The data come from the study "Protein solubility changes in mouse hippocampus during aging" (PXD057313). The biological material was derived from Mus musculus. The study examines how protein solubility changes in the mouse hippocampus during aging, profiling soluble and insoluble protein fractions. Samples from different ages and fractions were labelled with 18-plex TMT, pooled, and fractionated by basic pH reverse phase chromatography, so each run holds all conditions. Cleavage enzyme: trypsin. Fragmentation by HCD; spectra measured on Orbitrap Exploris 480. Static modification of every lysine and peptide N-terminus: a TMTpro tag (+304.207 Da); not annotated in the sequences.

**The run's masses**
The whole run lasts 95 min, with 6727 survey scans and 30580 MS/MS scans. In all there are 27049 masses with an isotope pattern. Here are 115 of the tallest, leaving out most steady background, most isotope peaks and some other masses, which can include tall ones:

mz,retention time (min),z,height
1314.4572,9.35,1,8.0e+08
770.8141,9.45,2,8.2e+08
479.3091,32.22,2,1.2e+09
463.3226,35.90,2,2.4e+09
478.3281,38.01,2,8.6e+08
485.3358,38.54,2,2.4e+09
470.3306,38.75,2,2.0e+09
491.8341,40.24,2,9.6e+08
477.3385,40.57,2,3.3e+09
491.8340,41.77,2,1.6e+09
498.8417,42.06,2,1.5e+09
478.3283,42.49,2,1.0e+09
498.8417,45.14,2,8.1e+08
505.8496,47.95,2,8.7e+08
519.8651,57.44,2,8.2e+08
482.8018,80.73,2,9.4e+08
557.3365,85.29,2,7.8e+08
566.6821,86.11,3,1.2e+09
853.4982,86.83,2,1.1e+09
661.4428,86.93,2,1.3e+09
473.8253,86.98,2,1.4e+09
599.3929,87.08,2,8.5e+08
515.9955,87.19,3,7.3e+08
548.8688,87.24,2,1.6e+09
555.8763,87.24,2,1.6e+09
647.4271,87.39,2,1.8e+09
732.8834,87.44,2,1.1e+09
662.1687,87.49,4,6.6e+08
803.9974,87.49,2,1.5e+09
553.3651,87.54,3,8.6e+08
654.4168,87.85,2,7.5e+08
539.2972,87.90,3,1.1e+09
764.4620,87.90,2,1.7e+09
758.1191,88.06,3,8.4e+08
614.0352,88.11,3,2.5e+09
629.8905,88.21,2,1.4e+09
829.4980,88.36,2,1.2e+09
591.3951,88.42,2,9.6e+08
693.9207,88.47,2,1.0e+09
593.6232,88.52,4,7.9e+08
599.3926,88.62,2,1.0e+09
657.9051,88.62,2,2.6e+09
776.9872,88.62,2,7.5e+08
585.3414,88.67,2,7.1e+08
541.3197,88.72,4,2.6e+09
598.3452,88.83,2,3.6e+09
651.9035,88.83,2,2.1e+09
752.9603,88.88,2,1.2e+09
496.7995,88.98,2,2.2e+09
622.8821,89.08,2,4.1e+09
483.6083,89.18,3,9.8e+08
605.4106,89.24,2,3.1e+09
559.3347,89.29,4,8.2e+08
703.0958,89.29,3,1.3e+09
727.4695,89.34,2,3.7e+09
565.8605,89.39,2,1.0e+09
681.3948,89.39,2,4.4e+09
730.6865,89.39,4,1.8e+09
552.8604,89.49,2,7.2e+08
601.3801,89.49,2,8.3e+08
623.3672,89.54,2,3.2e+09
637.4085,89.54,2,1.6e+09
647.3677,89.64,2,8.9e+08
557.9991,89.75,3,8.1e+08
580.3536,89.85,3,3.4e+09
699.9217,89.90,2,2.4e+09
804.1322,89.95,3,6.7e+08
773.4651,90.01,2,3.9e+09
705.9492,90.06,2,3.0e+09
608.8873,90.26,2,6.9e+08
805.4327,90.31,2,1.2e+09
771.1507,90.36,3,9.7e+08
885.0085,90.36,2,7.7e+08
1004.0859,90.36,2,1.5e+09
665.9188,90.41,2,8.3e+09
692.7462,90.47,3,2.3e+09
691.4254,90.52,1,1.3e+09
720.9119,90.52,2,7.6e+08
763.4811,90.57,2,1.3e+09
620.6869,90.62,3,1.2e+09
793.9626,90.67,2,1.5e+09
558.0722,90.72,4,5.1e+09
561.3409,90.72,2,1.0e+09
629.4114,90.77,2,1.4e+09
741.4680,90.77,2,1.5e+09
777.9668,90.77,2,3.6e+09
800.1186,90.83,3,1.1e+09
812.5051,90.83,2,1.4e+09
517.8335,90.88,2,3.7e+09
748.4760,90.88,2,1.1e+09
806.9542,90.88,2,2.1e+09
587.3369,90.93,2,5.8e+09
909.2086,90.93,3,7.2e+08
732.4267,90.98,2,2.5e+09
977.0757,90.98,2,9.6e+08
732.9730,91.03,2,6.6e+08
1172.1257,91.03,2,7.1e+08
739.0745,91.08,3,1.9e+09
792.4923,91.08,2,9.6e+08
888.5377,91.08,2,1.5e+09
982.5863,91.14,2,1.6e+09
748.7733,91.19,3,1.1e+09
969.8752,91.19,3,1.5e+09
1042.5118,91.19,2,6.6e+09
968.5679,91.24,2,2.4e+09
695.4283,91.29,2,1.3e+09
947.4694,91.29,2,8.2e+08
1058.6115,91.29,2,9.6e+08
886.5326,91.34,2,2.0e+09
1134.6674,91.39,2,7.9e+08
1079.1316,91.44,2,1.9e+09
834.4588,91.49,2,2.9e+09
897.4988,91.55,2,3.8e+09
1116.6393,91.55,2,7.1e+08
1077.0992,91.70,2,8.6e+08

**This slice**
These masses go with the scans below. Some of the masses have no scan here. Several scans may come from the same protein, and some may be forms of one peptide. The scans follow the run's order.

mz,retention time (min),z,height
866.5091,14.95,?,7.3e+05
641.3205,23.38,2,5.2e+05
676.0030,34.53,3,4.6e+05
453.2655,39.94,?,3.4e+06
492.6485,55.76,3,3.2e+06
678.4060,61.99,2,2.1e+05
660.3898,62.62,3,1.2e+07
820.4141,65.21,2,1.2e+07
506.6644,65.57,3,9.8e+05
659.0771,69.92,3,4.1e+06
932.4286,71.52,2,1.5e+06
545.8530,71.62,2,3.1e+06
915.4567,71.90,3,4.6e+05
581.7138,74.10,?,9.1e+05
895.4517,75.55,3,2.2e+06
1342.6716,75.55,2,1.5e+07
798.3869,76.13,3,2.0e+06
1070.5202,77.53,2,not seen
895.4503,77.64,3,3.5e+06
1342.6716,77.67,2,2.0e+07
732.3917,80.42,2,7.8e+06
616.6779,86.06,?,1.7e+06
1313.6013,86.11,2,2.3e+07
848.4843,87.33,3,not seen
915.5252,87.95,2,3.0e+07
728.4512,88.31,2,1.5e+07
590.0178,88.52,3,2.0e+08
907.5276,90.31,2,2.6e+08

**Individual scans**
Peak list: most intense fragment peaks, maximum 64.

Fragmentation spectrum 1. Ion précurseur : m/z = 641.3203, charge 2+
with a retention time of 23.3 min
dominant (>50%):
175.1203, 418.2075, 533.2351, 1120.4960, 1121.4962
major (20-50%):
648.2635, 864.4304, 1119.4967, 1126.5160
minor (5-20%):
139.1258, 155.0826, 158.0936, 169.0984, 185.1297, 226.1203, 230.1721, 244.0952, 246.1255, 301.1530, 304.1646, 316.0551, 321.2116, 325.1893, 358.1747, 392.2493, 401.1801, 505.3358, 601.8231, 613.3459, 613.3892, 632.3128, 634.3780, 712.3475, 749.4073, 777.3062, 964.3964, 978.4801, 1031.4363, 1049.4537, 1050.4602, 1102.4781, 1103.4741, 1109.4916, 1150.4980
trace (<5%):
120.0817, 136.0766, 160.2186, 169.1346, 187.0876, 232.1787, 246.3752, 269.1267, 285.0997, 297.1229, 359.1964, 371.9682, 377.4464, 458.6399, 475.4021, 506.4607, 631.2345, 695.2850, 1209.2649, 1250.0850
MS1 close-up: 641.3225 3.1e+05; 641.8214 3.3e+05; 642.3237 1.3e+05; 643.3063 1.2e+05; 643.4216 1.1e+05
Hits:
- SLEDDNER (prob. 0.99)
Peak labels: y1 +R (175.1203), y2 +E (304.1646), y3 +N (418.2075), y4 +D (533.2351), y5 +D (648.2635), y6 +E (777.3062), b1 +S (392.2493), b2 +L (505.3358), b3 +E (634.3780), b4 +D (749.4073), b5 +D (864.4304), b6 +N (978.4801), y1-NH3 (158.0936), y3-NH3 (401.1801), y5-NH3 (631.2345), precursor-H2O++ (632.3128)

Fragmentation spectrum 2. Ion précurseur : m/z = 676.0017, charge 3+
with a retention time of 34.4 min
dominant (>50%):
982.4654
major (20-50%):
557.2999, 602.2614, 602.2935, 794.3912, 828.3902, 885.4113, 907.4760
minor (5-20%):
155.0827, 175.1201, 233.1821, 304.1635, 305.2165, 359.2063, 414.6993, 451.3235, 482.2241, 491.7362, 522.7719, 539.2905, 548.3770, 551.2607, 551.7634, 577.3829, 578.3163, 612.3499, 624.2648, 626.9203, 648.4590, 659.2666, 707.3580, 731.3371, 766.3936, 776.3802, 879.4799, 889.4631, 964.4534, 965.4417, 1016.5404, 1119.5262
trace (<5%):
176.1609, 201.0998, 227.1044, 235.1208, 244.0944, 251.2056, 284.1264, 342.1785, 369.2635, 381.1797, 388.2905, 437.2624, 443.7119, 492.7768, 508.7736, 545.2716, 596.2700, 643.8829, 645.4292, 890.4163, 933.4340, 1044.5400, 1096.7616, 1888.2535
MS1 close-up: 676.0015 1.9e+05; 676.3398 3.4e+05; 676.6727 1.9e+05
Hits:
- GSEESLHPGPEGGEPSR (prob. 0.99)
Peak labels: y1 +R (175.1201), y3 +PS (359.2063), y5 +GE (545.2716), y6 +G (602.2935), y7 +E (731.3371), y8 +P (828.3902), y8++ (414.6993), y9 +G (885.4113), y10 +P (982.4654), y10++ (491.7362), y11 +H (1119.5262), b3 +GSE (578.3163), b4 +E (707.3580), b5 +S (794.3912), b6 +L (907.4760), b7 +H (1044.5400), b7++ (522.7719), y3-NH3 (342.1785), y10-H2O (964.4534), y10-NH3 (965.4417), y11-H2O++ (551.2607), b5-H2O (776.3802), b6-H2O (889.4631), a5 (766.3936), a6 (879.4799), a7 (1016.5404), internal-PG (155.0827), internal-PE (227.1044), internal-HP (235.1208), internal-EGG (244.0944), internal-GPE (284.1264), internal-PGPE (381.1797), intact tag (305.2165)

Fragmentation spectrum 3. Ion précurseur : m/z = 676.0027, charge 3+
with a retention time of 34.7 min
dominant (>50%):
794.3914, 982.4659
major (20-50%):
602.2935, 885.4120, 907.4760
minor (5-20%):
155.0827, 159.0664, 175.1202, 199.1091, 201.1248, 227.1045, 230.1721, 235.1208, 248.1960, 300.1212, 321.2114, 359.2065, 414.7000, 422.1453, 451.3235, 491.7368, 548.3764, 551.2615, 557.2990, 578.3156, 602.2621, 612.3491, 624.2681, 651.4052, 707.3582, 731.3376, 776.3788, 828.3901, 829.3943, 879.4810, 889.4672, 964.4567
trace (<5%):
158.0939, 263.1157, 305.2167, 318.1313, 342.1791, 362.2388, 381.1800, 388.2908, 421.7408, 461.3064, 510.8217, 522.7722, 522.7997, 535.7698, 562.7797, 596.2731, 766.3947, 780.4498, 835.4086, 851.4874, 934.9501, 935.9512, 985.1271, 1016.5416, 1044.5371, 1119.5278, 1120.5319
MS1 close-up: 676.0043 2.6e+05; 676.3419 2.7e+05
Same precursor as scan 2 and at about the same time. Recurring here: that scan's y6, y7, y8, y8++, y9, y10, y10++ and y11.
Hits:
- GSEESLHPGPEGGEPSR (prob. 0.99)
Peak labels: y1 +R (175.1202), y3 +PS (359.2065), y6 +GGE (602.2935), y7 +E (731.3376), y8 +P (828.3901), y8++ (414.7000), y9 +G (885.4120), y10 +P (982.4659), y10++ (491.7368), y11 +H (1119.5278), b1 +G (362.2388), b3 +SE (578.3156), b4 +E (707.3582), b5 +S (794.3914), b6 +L (907.4760), b7 +H (1044.5371), b7++ (522.7722), y1-NH3 (158.0939), y3-NH3 (342.1791), y10-H2O (964.4567), y11-H2O++ (551.2615), b5-H2O (776.3788), b6-H2O (889.4672), a5 (766.3947), a6 (879.4810), a7 (1016.5416), internal-PG (155.0827), internal-PE-CO (199.1091), internal-SL (201.1248), internal-PE (227.1045), internal-HP (235.1208), internal-PGPE (381.1800), intact tag (305.2167), y11 isotope (1120.5319)

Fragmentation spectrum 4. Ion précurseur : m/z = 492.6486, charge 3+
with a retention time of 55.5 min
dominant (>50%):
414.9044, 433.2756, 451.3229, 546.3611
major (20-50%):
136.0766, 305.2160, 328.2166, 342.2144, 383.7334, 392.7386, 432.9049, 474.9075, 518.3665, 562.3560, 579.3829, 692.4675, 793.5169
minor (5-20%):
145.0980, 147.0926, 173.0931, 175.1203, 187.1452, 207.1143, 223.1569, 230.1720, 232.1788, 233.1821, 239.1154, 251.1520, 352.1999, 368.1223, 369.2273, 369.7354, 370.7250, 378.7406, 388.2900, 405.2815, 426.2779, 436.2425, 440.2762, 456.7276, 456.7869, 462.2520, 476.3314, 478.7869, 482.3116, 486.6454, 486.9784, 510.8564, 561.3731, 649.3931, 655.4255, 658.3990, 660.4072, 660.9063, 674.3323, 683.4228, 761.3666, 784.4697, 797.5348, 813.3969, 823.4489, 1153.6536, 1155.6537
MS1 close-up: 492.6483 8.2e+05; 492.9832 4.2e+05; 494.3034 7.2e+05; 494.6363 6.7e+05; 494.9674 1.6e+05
Hits:
- QLHTLQK (prob. 0.99)
Peak labels: y1 +K (451.3229), y2 +Q (579.3829), y3 +L (692.4675), y4 +T (793.5169), b1 +Q (433.2756), b2 +L (546.3611), b3 +H (683.4228), b3++ (342.2144), b4 +T (784.4697), b4++ (392.7386), y2-H2O (561.3731), y2-NH3 (562.3560), y5-H2O++ (456.7869), b4-H2O++ (383.7334), b5-H2O++ (440.2762), a1 (405.2815), a2 (518.3665), a3 (655.4255), precursor-H2O+++ (486.6454), internal-LH-CO (223.1569), internal-HT (239.1154), internal-LH (251.1520), internal-LHT (352.1999), intact tag (305.2160), precursor-H2O+++ isotope (486.9784)

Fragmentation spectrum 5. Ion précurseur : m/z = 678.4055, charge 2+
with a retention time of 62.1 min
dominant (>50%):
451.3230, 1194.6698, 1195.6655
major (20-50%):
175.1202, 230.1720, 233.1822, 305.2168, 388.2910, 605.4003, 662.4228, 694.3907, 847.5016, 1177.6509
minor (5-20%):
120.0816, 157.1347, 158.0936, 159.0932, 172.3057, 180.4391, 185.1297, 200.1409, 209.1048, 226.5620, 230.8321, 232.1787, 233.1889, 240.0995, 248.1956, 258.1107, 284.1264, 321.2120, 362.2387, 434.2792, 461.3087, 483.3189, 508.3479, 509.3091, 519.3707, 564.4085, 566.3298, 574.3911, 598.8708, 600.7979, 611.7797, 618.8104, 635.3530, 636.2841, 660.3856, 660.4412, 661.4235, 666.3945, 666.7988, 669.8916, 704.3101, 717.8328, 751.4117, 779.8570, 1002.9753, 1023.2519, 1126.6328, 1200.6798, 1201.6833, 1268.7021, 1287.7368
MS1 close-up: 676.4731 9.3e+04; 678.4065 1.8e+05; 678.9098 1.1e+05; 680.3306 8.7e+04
Hits:
- GFGQGPGK (prob. 0.99)
Peak labels: y1 +K (451.3230), y2 +G (508.3479), y3 +P (605.4003), y4 +G (662.4228), y6 +GQ (847.5016), b1 +G (362.2387), b2 +F (509.3091), b3 +G (566.3298), b4 +Q (694.3907), b5 +G (751.4117), a4 (666.3945), precursor-NH3++ (669.8916), imm F (120.0816), intact tag (305.2168)

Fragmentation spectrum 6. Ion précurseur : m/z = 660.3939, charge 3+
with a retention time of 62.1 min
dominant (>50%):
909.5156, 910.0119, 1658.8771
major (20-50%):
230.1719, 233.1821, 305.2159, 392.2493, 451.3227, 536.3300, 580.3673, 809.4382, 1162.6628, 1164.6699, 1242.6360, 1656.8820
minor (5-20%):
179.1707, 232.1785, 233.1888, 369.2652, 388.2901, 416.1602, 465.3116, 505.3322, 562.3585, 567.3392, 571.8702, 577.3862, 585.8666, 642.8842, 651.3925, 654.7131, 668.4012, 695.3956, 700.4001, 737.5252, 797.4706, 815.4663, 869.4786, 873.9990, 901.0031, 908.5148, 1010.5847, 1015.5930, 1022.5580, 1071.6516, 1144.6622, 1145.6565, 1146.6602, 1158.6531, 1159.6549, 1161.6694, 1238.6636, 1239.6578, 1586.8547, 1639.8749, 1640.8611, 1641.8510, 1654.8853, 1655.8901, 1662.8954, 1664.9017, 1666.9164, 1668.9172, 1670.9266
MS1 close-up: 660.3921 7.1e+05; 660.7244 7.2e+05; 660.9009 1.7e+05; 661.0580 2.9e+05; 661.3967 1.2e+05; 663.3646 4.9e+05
Hits:
- KGYNVNDEK (prob. 0.90)
Peak labels: y1 +K (451.3227), y2 +E (580.3673), y3 +D (695.3956), y4 +N (809.4382), y5 +V (908.5148), y6 +N (1022.5580), y8 +GY (1242.6360), b1 +K (737.5252), b1++ (369.2652), b4 +GYN (1071.6516), b4++ (536.3300), b5++ +V (585.8666), b6++ +N (642.8842), b7++ +D (700.4001), y2-H2O (562.3585), precursor-NH3+++ (654.7131), intact tag (305.2159)

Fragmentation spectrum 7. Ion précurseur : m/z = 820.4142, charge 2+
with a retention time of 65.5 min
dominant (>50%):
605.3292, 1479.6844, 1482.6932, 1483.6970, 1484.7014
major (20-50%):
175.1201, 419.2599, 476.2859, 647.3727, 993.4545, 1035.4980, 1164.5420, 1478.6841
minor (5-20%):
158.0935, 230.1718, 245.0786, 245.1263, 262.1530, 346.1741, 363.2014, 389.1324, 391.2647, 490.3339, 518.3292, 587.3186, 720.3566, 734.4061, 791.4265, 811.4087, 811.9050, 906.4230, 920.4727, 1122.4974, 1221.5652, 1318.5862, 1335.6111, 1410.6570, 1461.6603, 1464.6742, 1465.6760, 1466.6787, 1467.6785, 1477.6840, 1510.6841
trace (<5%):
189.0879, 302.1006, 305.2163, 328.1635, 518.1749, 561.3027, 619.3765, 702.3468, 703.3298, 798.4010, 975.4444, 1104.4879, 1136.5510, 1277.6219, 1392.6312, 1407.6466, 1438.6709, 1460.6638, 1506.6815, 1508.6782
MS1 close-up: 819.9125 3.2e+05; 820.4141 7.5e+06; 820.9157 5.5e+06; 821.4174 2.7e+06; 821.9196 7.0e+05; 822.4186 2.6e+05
Hits:
- NVESGEDELTSR (prob. 0.99)
Peak labels: y1 +R (175.1201), y2 +S (262.1530), y3 +T (363.2014), y4 +L (476.2859), y5 +E (605.3292), y6 +D (720.3566), y8 +GE (906.4230), y9 +S (993.4545), y10 +E (1122.4974), y11 +V (1221.5652), b1 +N (419.2599), b2 +V (518.3292), b3 +E (647.3727), b4 +S (734.4061), b5 +G (791.4265), b6 +E (920.4727), b7 +D (1035.4980), b8 +E (1164.5420), b9 +L (1277.6219), y1-NH3 (158.0935), y2-NH3 (245.1263), y3-NH3 (346.1741), y5-H2O (587.3186), y6-H2O (702.3468), y6-NH3 (703.3298), y9-H2O (975.4444), y10-H2O (1104.4879), a1 (391.2647), a2 (490.3339), a3 (619.3765), a8 (1136.5510), precursor-H2O++ (811.4087), precursor-NH3++ (811.9050), internal-TS (189.0879), internal-ED (245.0786), internal-GED (302.1006), internal-SGED (389.1324), intact tag (305.2163)

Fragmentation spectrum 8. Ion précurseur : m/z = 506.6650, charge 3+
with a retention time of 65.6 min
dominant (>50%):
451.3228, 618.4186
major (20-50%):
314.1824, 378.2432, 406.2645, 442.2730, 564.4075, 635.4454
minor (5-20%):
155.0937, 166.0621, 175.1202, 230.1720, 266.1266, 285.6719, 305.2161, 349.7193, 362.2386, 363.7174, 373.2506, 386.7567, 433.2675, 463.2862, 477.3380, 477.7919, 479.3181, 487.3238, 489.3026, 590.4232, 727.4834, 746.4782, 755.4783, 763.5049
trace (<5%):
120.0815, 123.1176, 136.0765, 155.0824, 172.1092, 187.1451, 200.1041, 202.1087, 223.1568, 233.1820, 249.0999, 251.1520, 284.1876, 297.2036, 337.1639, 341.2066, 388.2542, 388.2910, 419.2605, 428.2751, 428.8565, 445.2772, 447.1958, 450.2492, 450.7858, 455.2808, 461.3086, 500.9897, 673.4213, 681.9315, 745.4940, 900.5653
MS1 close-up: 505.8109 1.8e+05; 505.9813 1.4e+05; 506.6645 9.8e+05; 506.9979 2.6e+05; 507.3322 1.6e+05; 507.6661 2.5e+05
Hits:
- TVIHQAIK (prob. 0.99)
Peak labels: y1 +K (451.3228), y2 +I (564.4075), y3 +A (635.4454), y4 +Q (763.5049), y5 +H (900.5653), y5++ (450.7858), b1 +T (406.2645), b3 +VI (618.4186), b4 +H (755.4783), b4++ (378.2432), b5++ +Q (442.2730), b6++ +A (477.7919), y4-H2O (745.4940), y4-NH3 (746.4782), b2-H2O (487.3238), b5-H2O++ (433.2675), a2 (477.3380), a3 (590.4232), a4 (727.4834), precursor-NH3+++ (500.9897), internal-QA-CO (172.1092), internal-QA (200.1041), internal-IH-CO (223.1568), internal-IH (251.1520), internal-HQ (266.1266), internal-HQA (337.1639), internal-IHQA (450.2492), intact tag (305.2161)

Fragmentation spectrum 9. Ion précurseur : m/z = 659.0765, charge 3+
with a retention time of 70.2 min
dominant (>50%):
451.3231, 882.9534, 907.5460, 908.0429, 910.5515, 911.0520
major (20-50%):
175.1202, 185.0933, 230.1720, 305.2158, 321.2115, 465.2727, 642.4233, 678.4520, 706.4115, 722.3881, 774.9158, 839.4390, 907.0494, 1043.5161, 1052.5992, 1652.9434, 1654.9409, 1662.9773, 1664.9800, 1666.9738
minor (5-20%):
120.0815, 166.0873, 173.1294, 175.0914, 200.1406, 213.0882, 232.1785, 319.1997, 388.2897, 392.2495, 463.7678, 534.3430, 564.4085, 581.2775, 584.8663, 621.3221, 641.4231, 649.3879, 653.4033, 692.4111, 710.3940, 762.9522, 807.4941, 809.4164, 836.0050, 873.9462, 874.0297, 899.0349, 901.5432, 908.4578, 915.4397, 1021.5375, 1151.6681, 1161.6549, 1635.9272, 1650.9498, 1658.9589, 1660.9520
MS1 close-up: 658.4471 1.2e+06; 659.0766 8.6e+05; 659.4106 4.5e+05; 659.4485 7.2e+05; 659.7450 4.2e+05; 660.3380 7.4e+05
Hits:
- SKVGSTENIK (prob. 0.99)
Peak labels: y1 +K (451.3231), y2 +I (564.4085), y3 +N (678.4520), y4 +E (807.4941), y7 +GST (1052.5992), y8 +V (1151.6681), b1 +S (392.2495), b5++ (534.3430), b6++ +T (584.8663), b7++ +E (649.3879), b8++ +N (706.4115), b9++ +I (762.9522), precursor-NH3+++ (653.4033), intact tag (305.2158)

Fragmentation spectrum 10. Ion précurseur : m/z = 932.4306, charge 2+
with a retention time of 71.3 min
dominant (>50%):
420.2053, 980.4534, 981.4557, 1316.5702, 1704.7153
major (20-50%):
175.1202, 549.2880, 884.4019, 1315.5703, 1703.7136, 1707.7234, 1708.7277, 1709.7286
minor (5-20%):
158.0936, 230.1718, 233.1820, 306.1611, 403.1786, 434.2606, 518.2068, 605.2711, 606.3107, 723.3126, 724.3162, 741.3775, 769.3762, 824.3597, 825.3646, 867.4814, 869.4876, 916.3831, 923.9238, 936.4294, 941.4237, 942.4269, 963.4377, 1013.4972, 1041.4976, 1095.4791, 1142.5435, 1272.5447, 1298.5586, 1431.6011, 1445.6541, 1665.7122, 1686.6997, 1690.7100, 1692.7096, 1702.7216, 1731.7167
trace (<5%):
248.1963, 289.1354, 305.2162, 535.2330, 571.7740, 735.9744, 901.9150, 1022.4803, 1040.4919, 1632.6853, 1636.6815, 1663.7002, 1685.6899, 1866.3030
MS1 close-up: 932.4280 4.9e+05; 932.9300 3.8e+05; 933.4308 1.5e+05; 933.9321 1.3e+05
Hits:
- EDGYDGVTSTDNMR (prob. 0.99)
Peak labels: y1 +R (175.1202), y2 +M (306.1611), y3 +N (420.2053), y4 +D (535.2330), y6 +ST (723.3126), y7 +T (824.3597), y9 +GV (980.4534), y10 +D (1095.4791), y12 +GY (1315.5703), b1 +E (434.2606), b2 +D (549.2880), b3 +G (606.3107), b4 +Y (769.3762), b5 +D (884.4019), b6 +G (941.4237), b7 +V (1040.4919), y1-NH3 (158.0936), y2-NH3 (289.1354), y3-NH3 (403.1786), y4-NH3 (518.2068), b7-H2O (1022.4803), a4 (741.3775), intact tag (305.2162), y7 isotope (825.3646), b6 isotope (942.4269), y9 isotope (981.4557)

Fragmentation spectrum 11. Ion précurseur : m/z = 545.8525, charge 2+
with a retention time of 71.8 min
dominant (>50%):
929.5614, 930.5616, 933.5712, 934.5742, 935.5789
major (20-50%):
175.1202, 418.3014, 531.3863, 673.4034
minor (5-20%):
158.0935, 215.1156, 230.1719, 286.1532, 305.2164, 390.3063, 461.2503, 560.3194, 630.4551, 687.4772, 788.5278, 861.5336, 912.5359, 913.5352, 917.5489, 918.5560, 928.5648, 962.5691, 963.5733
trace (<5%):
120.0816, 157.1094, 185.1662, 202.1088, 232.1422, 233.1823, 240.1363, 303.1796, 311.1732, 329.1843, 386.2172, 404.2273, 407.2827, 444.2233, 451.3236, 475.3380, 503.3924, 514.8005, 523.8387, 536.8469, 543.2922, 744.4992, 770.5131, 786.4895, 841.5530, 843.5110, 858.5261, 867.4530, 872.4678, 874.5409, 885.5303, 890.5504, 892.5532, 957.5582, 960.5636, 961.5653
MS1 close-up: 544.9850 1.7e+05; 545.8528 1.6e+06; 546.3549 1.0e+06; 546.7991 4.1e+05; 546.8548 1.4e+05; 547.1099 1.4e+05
Hits:
- LIVGTAGR (prob. 0.99)
Peak labels: y1 +R (175.1202), y2 +G (232.1422), y3 +A (303.1796), y4 +T (404.2273), y5 +G (461.2503), y6 +V (560.3194), y7 +I (673.4034), b1 +L (418.3014), b2 +I (531.3863), b3 +V (630.4551), b4 +G (687.4772), b5 +T (788.5278), y1-H2O (157.1094), y1-NH3 (158.0935), y2-NH3 (215.1156), y3-NH3 (286.1532), y4-H2O (386.2172), y5-NH3 (444.2233), y6-NH3 (543.2922), b5-H2O (770.5131), b6-H2O (841.5530), a1 (390.3063), a2 (503.3924), precursor-H2O++ (536.8469), internal-VGTA (329.1843), intact tag (305.2164)

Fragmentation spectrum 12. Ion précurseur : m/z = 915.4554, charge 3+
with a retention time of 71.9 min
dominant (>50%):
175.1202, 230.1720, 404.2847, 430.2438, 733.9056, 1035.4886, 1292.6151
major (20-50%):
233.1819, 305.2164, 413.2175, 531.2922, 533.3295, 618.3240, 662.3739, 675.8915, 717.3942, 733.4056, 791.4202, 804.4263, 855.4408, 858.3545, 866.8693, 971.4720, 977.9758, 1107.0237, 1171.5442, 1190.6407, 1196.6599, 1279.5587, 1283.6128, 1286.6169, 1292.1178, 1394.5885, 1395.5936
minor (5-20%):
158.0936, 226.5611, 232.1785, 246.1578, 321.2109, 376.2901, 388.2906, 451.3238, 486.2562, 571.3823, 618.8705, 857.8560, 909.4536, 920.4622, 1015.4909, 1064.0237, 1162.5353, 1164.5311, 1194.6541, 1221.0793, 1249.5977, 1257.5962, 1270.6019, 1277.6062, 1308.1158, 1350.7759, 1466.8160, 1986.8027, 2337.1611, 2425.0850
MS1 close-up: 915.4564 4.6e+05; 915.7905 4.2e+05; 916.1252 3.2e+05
Hits:
- VEEEEDEDDNKSVSTPSAR (prob. 0.99)
Peak labels: y1 +R (175.1202), y2 +A (246.1578), y4 +PS (430.2438), y5 +T (531.2922), y6 +S (618.3240), y7 +V (717.3942), y8 +S (804.4263), y9++ +K (618.8705), y10 +N (1350.7759), y10++ (675.8915), y11++ +D (733.4056), y13++ +ED (855.4408), b1 +V (404.2847), b2 +E (533.3295), b3 +E (662.3739), b4 +E (791.4202), b5 +E (920.4622), b6 +D (1035.4886), b7 +E (1164.5311), b8 +D (1279.5587), b9 +D (1394.5885), b13++ (1064.0237), y1-NH3 (158.0936), y4-NH3 (413.2175), y18-NH3++ (1162.5353), a1 (376.2901), precursor-H2O+++ (909.4536), intact tag (305.2164), y11++ isotope (733.9056), b9 isotope (1395.5936)

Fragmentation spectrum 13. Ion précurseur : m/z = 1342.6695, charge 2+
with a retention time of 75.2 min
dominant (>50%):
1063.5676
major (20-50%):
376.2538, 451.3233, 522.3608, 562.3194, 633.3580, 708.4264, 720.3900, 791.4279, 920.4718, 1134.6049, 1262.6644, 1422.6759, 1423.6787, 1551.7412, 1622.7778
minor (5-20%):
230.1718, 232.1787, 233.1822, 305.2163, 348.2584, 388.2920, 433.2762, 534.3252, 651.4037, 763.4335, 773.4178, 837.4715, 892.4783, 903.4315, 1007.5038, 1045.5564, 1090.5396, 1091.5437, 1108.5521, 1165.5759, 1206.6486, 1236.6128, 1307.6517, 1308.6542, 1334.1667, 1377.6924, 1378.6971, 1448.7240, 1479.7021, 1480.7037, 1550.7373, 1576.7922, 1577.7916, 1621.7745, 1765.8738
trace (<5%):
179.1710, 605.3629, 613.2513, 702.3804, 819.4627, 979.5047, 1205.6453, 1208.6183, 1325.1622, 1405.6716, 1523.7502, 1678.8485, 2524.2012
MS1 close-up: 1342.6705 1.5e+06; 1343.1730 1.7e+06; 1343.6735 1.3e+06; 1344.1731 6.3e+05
Hits:
- AGEASAESTGAADGAAPEEGEAK (prob. 0.99)
Peak labels: y1 +K (451.3233), y2 +A (522.3608), y3 +E (651.4037), y4 +G (708.4264), y5 +E (837.4715), y7 +PE (1063.5676), y8 +A (1134.6049), y9 +A (1205.6453), y10 +G (1262.6644), y11 +D (1377.6924), y12 +A (1448.7240), y14 +GA (1576.7922), b1 +A (376.2538), b2 +G (433.2762), b3 +E (562.3194), b4 +A (633.3580), b5 +S (720.3900), b6 +A (791.4279), b7 +E (920.4718), b8 +S (1007.5038), b9 +T (1108.5521), b10 +G (1165.5759), b11 +A (1236.6128), b12 +A (1307.6517), b13 +D (1422.6759), b14 +G (1479.7021), b15 +A (1550.7373), b16 +A (1621.7745), y5-H2O (819.4627), y7-H2O (1045.5564), b5-H2O (702.3804), b6-H2O (773.4178), b9-H2O (1090.5396), a1 (348.2584), a3 (534.3252), a4 (605.3629), a6 (763.4335), a7 (892.4783), a8 (979.5047), a11 (1208.6183), precursor-NH3++ (1334.1667), internal-PEEGEA (613.2513), intact tag (305.2163), b9-H2O isotope (1091.5437), y9 isotope (1206.6486), b12 isotope (1308.6542), y11 isotope (1378.6971), b13 isotope (1423.6787), b14 isotope (1480.7037), b15 isotope (1551.7412), y14 isotope (1577.7916)

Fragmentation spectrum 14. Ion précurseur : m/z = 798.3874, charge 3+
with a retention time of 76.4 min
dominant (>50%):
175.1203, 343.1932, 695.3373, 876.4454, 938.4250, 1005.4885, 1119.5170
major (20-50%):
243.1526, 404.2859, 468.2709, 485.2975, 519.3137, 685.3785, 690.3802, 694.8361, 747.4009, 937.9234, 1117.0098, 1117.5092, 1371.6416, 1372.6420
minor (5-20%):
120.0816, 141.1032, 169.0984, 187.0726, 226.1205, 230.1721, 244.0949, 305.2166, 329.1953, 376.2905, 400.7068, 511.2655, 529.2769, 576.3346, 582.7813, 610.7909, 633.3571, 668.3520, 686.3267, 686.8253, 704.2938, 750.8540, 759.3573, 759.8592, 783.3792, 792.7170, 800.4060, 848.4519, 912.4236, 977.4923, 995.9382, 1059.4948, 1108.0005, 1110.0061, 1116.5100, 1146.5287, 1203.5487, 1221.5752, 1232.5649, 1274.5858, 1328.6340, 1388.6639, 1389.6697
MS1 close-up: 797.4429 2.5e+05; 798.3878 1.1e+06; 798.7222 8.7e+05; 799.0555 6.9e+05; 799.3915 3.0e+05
Hits:
- VDGGGGEEPAGSFEDAEGPRR (prob. 0.99)
Peak labels: y1 +R (175.1203), y4 +GPR (485.2975), y4++ (243.1526), y6 +AE (685.3785), y6++ (343.1932), y7 +D (800.4060), y7++ (400.7068), y11++ (610.7909), y13 +PA (1388.6639), y13++ (694.8361), y14++ +E (759.3573), y19++ (937.9234), b1 +V (404.2859), b2 +D (519.3137), b3 +G (576.3346), b4 +G (633.3571), b5 +G (690.3802), b6 +G (747.4009), b7 +E (876.4454), b8 +E (1005.4885), y4-NH3 (468.2709), y6-NH3 (668.3520), y7-NH3 (783.3792), y8-NH3 (912.4236), y9-NH3 (1059.4948), y10-NH3 (1146.5287), y11-NH3 (1203.5487), y12-NH3 (1274.5858), y13-NH3 (1371.6416), y13-NH3++ (686.3267), a1 (376.2905), a7 (848.4519), a8 (977.4923), precursor-NH3+++ (792.7170), internal-PA-CO (141.1032), internal-PA (169.0984), internal-GE (187.0726), internal-PAG (226.1205), internal-GGE (244.0949), imm F (120.0816), intact tag (305.2166), y13-NH3++ isotope (686.8253), y14++ isotope (759.8592), y13-NH3 isotope (1372.6420), y13 isotope (1389.6697)

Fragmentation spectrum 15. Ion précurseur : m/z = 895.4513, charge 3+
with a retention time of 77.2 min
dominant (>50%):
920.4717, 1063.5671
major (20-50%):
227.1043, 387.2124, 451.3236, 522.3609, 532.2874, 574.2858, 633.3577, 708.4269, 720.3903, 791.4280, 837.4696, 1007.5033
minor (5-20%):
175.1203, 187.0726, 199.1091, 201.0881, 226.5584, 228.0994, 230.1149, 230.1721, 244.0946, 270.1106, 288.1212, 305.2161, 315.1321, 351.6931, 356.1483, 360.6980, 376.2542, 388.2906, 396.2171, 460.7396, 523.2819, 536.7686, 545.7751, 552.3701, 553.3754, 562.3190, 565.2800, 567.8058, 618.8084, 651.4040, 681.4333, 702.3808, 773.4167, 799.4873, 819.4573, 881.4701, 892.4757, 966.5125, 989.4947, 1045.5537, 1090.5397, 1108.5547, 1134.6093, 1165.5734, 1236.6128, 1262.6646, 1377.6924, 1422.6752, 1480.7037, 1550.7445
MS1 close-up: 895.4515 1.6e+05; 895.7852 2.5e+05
Same neutral mass as scan 13, at another charge, but 2 min later. Shared peaks include scan 13's y2, y3, y4, y5, y7, y8, y10 and y11.
Hits:
- AGEASAESTGAADGAAPEEGEAK (prob. 0.99)
Peak labels: y1 +K (451.3236), y2 +A (522.3609), y3 +E (651.4040), y4 +G (708.4269), y5 +E (837.4696), y6 +E (966.5125), y7 +P (1063.5671), y7++ (532.2874), y8 +A (1134.6093), y8++ (567.8058), y10 +GA (1262.6646), y11 +D (1377.6924), b1 +A (376.2542), b3 +GE (562.3190), b4 +A (633.3577), b5 +S (720.3903), b6 +A (791.4280), b7 +E (920.4717), b8 +S (1007.5033), b9 +T (1108.5547), b10 +G (1165.5734), b11 +A (1236.6128), b13 +AD (1422.6752), b15 +GA (1550.7445), y5-H2O (819.4573), y7-H2O (1045.5537), y7-H2O++ (523.2819), b5-H2O (702.3808), b6-H2O (773.4167), b8-H2O (989.4947), b9-H2O (1090.5397), a7 (892.4757), internal-GE (187.0726), internal-PE-CO (199.1091), internal-EA (201.0881), internal-PE (227.1043), internal-ASA (230.1149), internal-ADG (244.0946), internal-EAS-H2O (270.1106), internal-EAS (288.1212), internal-GAAD (315.1321), internal-PEE (356.1483), intact tag (305.2161)

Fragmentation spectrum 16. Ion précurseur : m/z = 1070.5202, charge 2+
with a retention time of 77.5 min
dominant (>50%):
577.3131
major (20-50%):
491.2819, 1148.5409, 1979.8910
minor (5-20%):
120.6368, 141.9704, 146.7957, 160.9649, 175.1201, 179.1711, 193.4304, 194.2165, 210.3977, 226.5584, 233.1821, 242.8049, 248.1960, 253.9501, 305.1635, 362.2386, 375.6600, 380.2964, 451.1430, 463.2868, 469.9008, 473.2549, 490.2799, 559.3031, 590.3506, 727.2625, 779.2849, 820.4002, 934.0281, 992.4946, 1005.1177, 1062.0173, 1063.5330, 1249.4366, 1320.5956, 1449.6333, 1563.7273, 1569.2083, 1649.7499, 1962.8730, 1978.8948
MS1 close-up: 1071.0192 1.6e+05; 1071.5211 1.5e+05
Hits:
- GEVTEGDAQEQDSPAFR (prob. 0.99)
Peak labels: y1 +R (175.1201), y4 +PAF (490.2799), y5 +S (577.3131), y7 +QD (820.4002), y10 +AQE (1148.5409), y12 +GD (1320.5956), y13 +E (1449.6333), y15 +VT (1649.7499), b1 +G (362.2386), b2 +E (491.2819), b3 +V (590.3506), b7 (992.4946), b8 +A (1063.5330), b12 (1563.7273), y2-NH3 (305.1635), y4-NH3 (473.2549), y5-H2O (559.3031), a2 (463.2868)

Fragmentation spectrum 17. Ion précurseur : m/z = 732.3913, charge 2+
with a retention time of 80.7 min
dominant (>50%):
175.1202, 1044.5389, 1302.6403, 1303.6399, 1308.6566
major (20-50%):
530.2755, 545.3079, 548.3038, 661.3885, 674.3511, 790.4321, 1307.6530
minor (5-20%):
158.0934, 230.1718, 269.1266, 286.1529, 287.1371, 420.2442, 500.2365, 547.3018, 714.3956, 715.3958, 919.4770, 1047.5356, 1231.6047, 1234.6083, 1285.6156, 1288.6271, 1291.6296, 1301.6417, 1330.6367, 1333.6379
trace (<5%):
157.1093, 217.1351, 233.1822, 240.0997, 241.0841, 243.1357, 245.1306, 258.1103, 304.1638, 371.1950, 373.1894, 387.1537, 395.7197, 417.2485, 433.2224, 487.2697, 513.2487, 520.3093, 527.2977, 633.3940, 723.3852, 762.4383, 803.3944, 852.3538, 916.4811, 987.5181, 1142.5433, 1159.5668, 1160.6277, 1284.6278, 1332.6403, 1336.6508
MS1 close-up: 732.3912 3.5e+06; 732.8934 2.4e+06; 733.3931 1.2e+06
Hits:
- DGALEEQIER (prob. 0.99)
Peak labels: y1 +R (175.1202), y2 +E (304.1638), y3 +I (417.2485), y4 +Q (545.3079), y5 +E (674.3511), y6 +E (803.3944), y7 +L (916.4811), y8 +A (987.5181), y9 +G (1044.5389), b1 +D (420.2442), b3 +GA (548.3038), b4 +L (661.3885), b5 +E (790.4321), b6 +E (919.4770), b7 +Q (1047.5356), b8 +I (1160.6277), y1-H2O (157.1093), y1-NH3 (158.0934), y2-H2O (286.1529), y2-NH3 (287.1371), y4-H2O (527.2977), a3 (520.3093), a4 (633.3940), a5 (762.4383), precursor-H2O++ (723.3852), internal-EQ-H2O (240.0997), internal-LE (243.1357), internal-EQ (258.1103), internal-EQI (371.1950), internal-EEQ (387.1537), internal-LEEQ (500.2365)

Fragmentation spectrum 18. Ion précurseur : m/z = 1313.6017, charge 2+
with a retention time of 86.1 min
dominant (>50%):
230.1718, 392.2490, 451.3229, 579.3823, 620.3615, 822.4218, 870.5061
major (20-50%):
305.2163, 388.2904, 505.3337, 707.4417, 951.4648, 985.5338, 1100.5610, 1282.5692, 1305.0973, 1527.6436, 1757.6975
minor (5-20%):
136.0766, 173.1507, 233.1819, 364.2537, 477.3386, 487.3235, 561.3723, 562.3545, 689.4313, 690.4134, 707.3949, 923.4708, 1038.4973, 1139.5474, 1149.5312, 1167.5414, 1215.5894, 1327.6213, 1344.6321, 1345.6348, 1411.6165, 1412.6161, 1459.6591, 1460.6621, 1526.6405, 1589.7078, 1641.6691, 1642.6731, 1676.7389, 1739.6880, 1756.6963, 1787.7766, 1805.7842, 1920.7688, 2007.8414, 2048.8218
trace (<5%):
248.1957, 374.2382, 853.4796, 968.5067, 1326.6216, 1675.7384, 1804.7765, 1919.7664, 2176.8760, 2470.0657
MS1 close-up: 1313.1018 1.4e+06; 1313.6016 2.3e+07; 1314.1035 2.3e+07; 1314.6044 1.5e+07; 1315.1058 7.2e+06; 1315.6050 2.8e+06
Hits:
- SLDSDESEDEDDDYQQK (prob. 0.99)
Peak labels: y1 +K (451.3229), y2 +Q (579.3823), y3 +Q (707.4417), y4 +Y (870.5061), y5 +D (985.5338), y6 +D (1100.5610), y7 +D (1215.5894), y8 +E (1344.6321), y9 +D (1459.6591), y11 +SE (1675.7384), y12 +E (1804.7765), b1 +S (392.2490), b2 +L (505.3337), b3 +D (620.3615), b4 +S (707.3949), b5 +D (822.4218), b6 +E (951.4648), b7 +S (1038.4973), b8 +E (1167.5414), b9 +D (1282.5692), b10 +E (1411.6165), b11 +D (1526.6405), b12 +D (1641.6691), b13 +D (1756.6963), b14 +Y (1919.7664), y2-H2O (561.3723), y2-NH3 (562.3545), y3-H2O (689.4313), y3-NH3 (690.4134), y4-NH3 (853.4796), y5-NH3 (968.5067), y8-H2O (1326.6216), b2-H2O (487.3235), b8-H2O (1149.5312), a1 (364.2537), a2 (477.3386), a6 (923.4708), a8 (1139.5474), precursor-NH3++ (1305.0973), imm Y (136.0766), intact tag (305.2163), y8-H2O isotope (1327.6213), y8 isotope (1345.6348), b10 isotope (1412.6161), b11 isotope (1527.6436), b12 isotope (1642.6731), b13 isotope (1757.6975)

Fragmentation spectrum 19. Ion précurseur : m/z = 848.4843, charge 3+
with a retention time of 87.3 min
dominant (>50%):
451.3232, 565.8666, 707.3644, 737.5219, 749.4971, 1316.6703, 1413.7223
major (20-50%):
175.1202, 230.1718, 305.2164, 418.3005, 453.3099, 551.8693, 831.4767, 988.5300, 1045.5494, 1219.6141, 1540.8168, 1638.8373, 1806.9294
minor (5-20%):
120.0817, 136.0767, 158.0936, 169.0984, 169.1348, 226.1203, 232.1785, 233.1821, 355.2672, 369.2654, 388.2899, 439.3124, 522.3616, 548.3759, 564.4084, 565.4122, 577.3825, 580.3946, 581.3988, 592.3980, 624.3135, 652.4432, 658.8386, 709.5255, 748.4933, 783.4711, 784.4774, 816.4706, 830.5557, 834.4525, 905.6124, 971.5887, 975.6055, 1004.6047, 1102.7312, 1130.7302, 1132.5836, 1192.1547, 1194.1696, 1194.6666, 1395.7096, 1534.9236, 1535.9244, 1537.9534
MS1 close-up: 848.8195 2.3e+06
Hits:
- KPAPQPPSSGPGPLSQAYR (prob. 0.99)
Peak labels: y1 +R (175.1202), y5 (624.3135), y7 +PL (834.4525), y9 +PG (988.5300), y10 +G (1045.5494), y11 +S (1132.5836), y12 +S (1219.6141), y13 +P (1316.6703), y13++ (658.8386), y14 +P (1413.7223), y14++ (707.3644), y16 +PQ (1638.8373), y18 +PA (1806.9294), b1 +K (737.5219), b1++ (369.2654), b3 +PA (905.6124), b3++ (453.3099), b5 +PQ (1130.7302), b5++ (565.8666), y1-NH3 (158.0936), y14-H2O (1395.7096), a1 (709.5255), a5 (1102.7312), internal-PA (169.0984), internal-PQ (226.1203), imm Y (136.0767), intact tag (305.2164)

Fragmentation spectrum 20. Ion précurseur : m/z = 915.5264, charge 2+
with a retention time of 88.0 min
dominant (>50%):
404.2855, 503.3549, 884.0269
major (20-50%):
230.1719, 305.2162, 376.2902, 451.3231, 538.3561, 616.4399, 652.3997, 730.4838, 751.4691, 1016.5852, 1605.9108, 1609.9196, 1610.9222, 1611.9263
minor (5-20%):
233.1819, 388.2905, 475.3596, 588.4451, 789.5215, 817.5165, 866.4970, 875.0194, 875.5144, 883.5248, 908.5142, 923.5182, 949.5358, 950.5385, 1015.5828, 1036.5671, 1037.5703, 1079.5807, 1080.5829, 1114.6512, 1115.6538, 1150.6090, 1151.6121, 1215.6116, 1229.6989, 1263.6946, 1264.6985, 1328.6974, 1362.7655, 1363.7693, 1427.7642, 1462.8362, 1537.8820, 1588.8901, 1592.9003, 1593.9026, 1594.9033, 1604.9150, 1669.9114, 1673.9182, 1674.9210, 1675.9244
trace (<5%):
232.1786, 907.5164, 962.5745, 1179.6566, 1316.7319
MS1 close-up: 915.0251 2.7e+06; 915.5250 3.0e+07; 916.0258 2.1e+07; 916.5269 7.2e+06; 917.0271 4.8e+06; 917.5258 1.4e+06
Hits:
- VVLNSM[+15.9949]DVNSK (prob. 0.99)
Peak labels: y1 +K (451.3231), y2 +S (538.3561), y3 +N (652.3997), y4 +V (751.4691), y5 +D (866.4970), b1 +V (404.2855), b2 +V (503.3549), b3 +L (616.4399), b4 +N (730.4838), b5 +S (817.5165), b7 +M[+15.9949]D (1079.5807), y6-CH4SO (949.5358), y7-CH4SO (1036.5671), y8-CH4SO (1150.6090), y9-CH4SO (1263.6946), y10-CH4SO (1362.7655), b7-CH4SO (1015.5828), b8-CH4SO (1114.6512), a1 (376.2902), a2 (475.3596), a3 (588.4451), a5 (789.5215), precursor-CH4SO++ (883.5248), intact tag (305.2162), y6-CH4SO isotope (950.5385)

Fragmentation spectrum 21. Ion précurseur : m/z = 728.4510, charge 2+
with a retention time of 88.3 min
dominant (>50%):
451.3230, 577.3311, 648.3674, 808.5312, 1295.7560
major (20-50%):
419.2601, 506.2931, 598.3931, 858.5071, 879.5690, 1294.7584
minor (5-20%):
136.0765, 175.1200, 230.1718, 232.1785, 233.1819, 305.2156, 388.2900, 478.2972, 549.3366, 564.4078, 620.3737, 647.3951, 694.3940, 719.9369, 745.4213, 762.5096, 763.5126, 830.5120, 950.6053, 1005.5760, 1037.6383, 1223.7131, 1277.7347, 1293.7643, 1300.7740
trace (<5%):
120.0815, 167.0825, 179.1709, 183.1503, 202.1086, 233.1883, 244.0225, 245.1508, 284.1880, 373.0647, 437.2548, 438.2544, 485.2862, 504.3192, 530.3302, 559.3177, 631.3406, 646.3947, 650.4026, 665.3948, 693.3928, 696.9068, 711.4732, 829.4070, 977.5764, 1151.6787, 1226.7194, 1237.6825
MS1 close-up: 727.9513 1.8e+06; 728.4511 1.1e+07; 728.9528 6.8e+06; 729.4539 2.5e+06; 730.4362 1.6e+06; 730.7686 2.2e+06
Hits:
- NSAAPIFK (prob. 0.99)
Peak labels: y1 +K (451.3230), y2 +F (598.3931), y3 +I (711.4732), y4 +P (808.5312), y5 +A (879.5690), y6 +A (950.6053), y7 +S (1037.6383), b1 +N (419.2601), b2 +S (506.2931), b3 +A (577.3311), b4 +A (648.3674), b5 +P (745.4213), b6 +I (858.5071), b7 +F (1005.5760), b3-H2O (559.3177), b4-NH3 (631.3406), a2 (478.2972), a3 (549.3366), a4 (620.3737), a6 (830.5120), a7 (977.5764), precursor-NH3++ (719.9369), imm F (120.0815), intact tag (305.2156)

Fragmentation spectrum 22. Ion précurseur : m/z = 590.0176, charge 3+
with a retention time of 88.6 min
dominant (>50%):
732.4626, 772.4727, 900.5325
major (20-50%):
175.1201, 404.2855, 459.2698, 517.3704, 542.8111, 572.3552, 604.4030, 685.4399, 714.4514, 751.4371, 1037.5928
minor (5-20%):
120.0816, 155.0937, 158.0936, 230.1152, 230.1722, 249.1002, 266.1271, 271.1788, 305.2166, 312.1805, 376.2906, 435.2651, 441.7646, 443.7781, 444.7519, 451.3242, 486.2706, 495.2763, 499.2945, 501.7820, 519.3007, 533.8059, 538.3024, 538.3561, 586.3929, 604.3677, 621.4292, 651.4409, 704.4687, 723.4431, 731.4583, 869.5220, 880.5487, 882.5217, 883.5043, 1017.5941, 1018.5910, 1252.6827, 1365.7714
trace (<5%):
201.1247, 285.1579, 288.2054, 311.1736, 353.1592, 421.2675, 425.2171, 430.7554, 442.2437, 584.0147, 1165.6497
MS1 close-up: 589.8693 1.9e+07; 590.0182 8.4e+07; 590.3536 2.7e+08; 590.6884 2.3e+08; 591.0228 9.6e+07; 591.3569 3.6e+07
Hits:
- LEGFHTQISK (prob. 0.90)
Peak labels: y1 +K (451.3242), y2 +S (538.3561), y3 +I (651.4409), y5 +TQ (880.5487), b3 +LEG (604.3677), b4 +F (751.4371), b5++ +H (444.7519), b6++ +T (495.2763), b6-H2O++ (486.2706), a4 (723.4431), precursor-H2O+++ (584.0147), imm F (120.0816), intact tag (305.2166)

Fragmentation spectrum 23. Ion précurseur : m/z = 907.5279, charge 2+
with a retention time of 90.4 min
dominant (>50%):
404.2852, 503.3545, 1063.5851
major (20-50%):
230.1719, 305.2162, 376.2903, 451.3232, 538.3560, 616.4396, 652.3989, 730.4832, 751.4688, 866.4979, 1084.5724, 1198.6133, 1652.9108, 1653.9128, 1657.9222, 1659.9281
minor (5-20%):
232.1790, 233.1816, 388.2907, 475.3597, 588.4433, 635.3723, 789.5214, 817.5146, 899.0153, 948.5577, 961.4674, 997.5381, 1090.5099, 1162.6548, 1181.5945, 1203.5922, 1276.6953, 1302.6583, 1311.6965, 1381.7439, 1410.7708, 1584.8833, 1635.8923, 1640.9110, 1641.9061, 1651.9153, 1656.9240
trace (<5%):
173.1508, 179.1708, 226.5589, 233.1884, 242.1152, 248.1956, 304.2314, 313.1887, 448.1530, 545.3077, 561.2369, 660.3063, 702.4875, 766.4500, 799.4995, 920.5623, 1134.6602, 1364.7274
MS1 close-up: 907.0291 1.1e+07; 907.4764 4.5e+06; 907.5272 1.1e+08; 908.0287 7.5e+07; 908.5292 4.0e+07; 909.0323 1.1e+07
Relative to scan 20, the neutral mass is about 16.00 Da lighter. Shared peaks include that scan's b3, b4, b5, y1, y2, y3, y4 and y5. Shifted by that mass: that scan's b7 to 1063.5851.
Hits:
- VVLNSMDVNSK (prob. 0.99)
Peak labels: y1 +K (451.3232), y2 +S (538.3560), y3 +N (652.3989), y4 +V (751.4688), y5 +D (866.4979), y6 +M (997.5381), y7 +S (1084.5724), y8 +N (1198.6133), y9 +L (1311.6965), y10 +V (1410.7708), b1 +V (404.2852), b2 +V (503.3545), b3 +L (616.4396), b4 +N (730.4832), b5 +S (817.5146), b6 +M (948.5577), b7 +D (1063.5851), b8 +V (1162.6548), b9 +N (1276.6953), y3-NH3 (635.3723), y8-NH3 (1181.5945), b5-H2O (799.4995), a1 (376.2903), a2 (475.3597), a3 (588.4433), a4 (702.4875), a5 (789.5214), a6 (920.5623), a8 (1134.6602), precursor-NH3++ (899.0153), internal-NSMD (448.1530), intact tag (305.2162)

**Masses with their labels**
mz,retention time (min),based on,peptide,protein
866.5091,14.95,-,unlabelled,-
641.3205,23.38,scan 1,SLEDDNER,Erc2
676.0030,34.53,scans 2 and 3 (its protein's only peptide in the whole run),GSEESLHPGPEGGEPSR,Frmpd1 (rests on one peptide)
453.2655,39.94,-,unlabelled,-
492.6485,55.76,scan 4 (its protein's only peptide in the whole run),QLHTLQK,Taok3 (rests on one peptide)
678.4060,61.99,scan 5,GFGQGPGK,Hecw1
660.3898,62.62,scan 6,KGYNVNDEK,Basp1
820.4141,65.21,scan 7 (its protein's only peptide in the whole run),NVESGEDELTSR,Pgam5 (rests on one peptide)
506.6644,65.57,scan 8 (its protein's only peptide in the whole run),TVIHQAIK,Pus7 (rests on one peptide)
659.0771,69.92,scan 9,SKVGSTENIK,Map4
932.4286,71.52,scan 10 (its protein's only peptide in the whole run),EDGYDGVTSTDNMR,Tmem106b (rests on one peptide)
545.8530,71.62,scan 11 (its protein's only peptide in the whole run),LIVGTAGR,Bub3 (rests on one peptide)
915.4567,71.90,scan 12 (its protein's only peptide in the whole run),VEEEEDEDDNKSVSTPSAR,Dennd4a (rests on one peptide)
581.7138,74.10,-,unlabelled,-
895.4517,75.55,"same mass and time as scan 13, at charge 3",AGEASAESTGAADGAAPEEGEAK,Basp1
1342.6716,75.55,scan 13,AGEASAESTGAADGAAPEEGEAK,Basp1
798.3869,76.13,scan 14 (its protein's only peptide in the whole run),VDGGGGEEPAGSFEDAEGPRR,Hcn1 (rests on one peptide)
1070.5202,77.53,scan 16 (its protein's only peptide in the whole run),GEVTEGDAQEQDSPAFR,Cdc123 (rests on one peptide)
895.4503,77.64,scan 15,AGEASAESTGAADGAAPEEGEAK,Basp1
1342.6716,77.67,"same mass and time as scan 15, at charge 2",AGEASAESTGAADGAAPEEGEAK,Basp1
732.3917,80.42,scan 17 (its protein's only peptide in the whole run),DGALEEQIER,Ncbp1 (rests on one peptide)
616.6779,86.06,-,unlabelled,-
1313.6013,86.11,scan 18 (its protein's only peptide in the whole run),SLDSDESEDEDDDYQQK,Pdap1 (rests on one peptide)
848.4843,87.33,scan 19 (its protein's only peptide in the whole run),KPAPQPPSSGPGPLSQAYR,Micall1 (rests on one peptide)
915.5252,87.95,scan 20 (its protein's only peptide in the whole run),VVLNSM[+15.9949]DVNSK,Sirpa (rests on one peptide)
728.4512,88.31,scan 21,NSAAPIFK,Hecw1
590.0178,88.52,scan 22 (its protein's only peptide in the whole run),LEGFHTQISK,Psme1 (rests on one peptide)
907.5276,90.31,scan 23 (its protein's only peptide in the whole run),VVLNSMDVNSK,Sirpa (rests on one peptide)

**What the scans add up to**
- Scans 5 and 21: 2 peptides of E3 ubiquitin-protein ligase HECW1 (Hecw1, Q8K4P8). These scans cover residues 181-188 and 1240-1247 of its 1604 residues.
- Scans 6, 13 and 15: 2 peptides of Brain acid soluble protein 1 (Basp1, Q91XV3). These scans cover residues 10-18 and 124-146 of its 226 residues.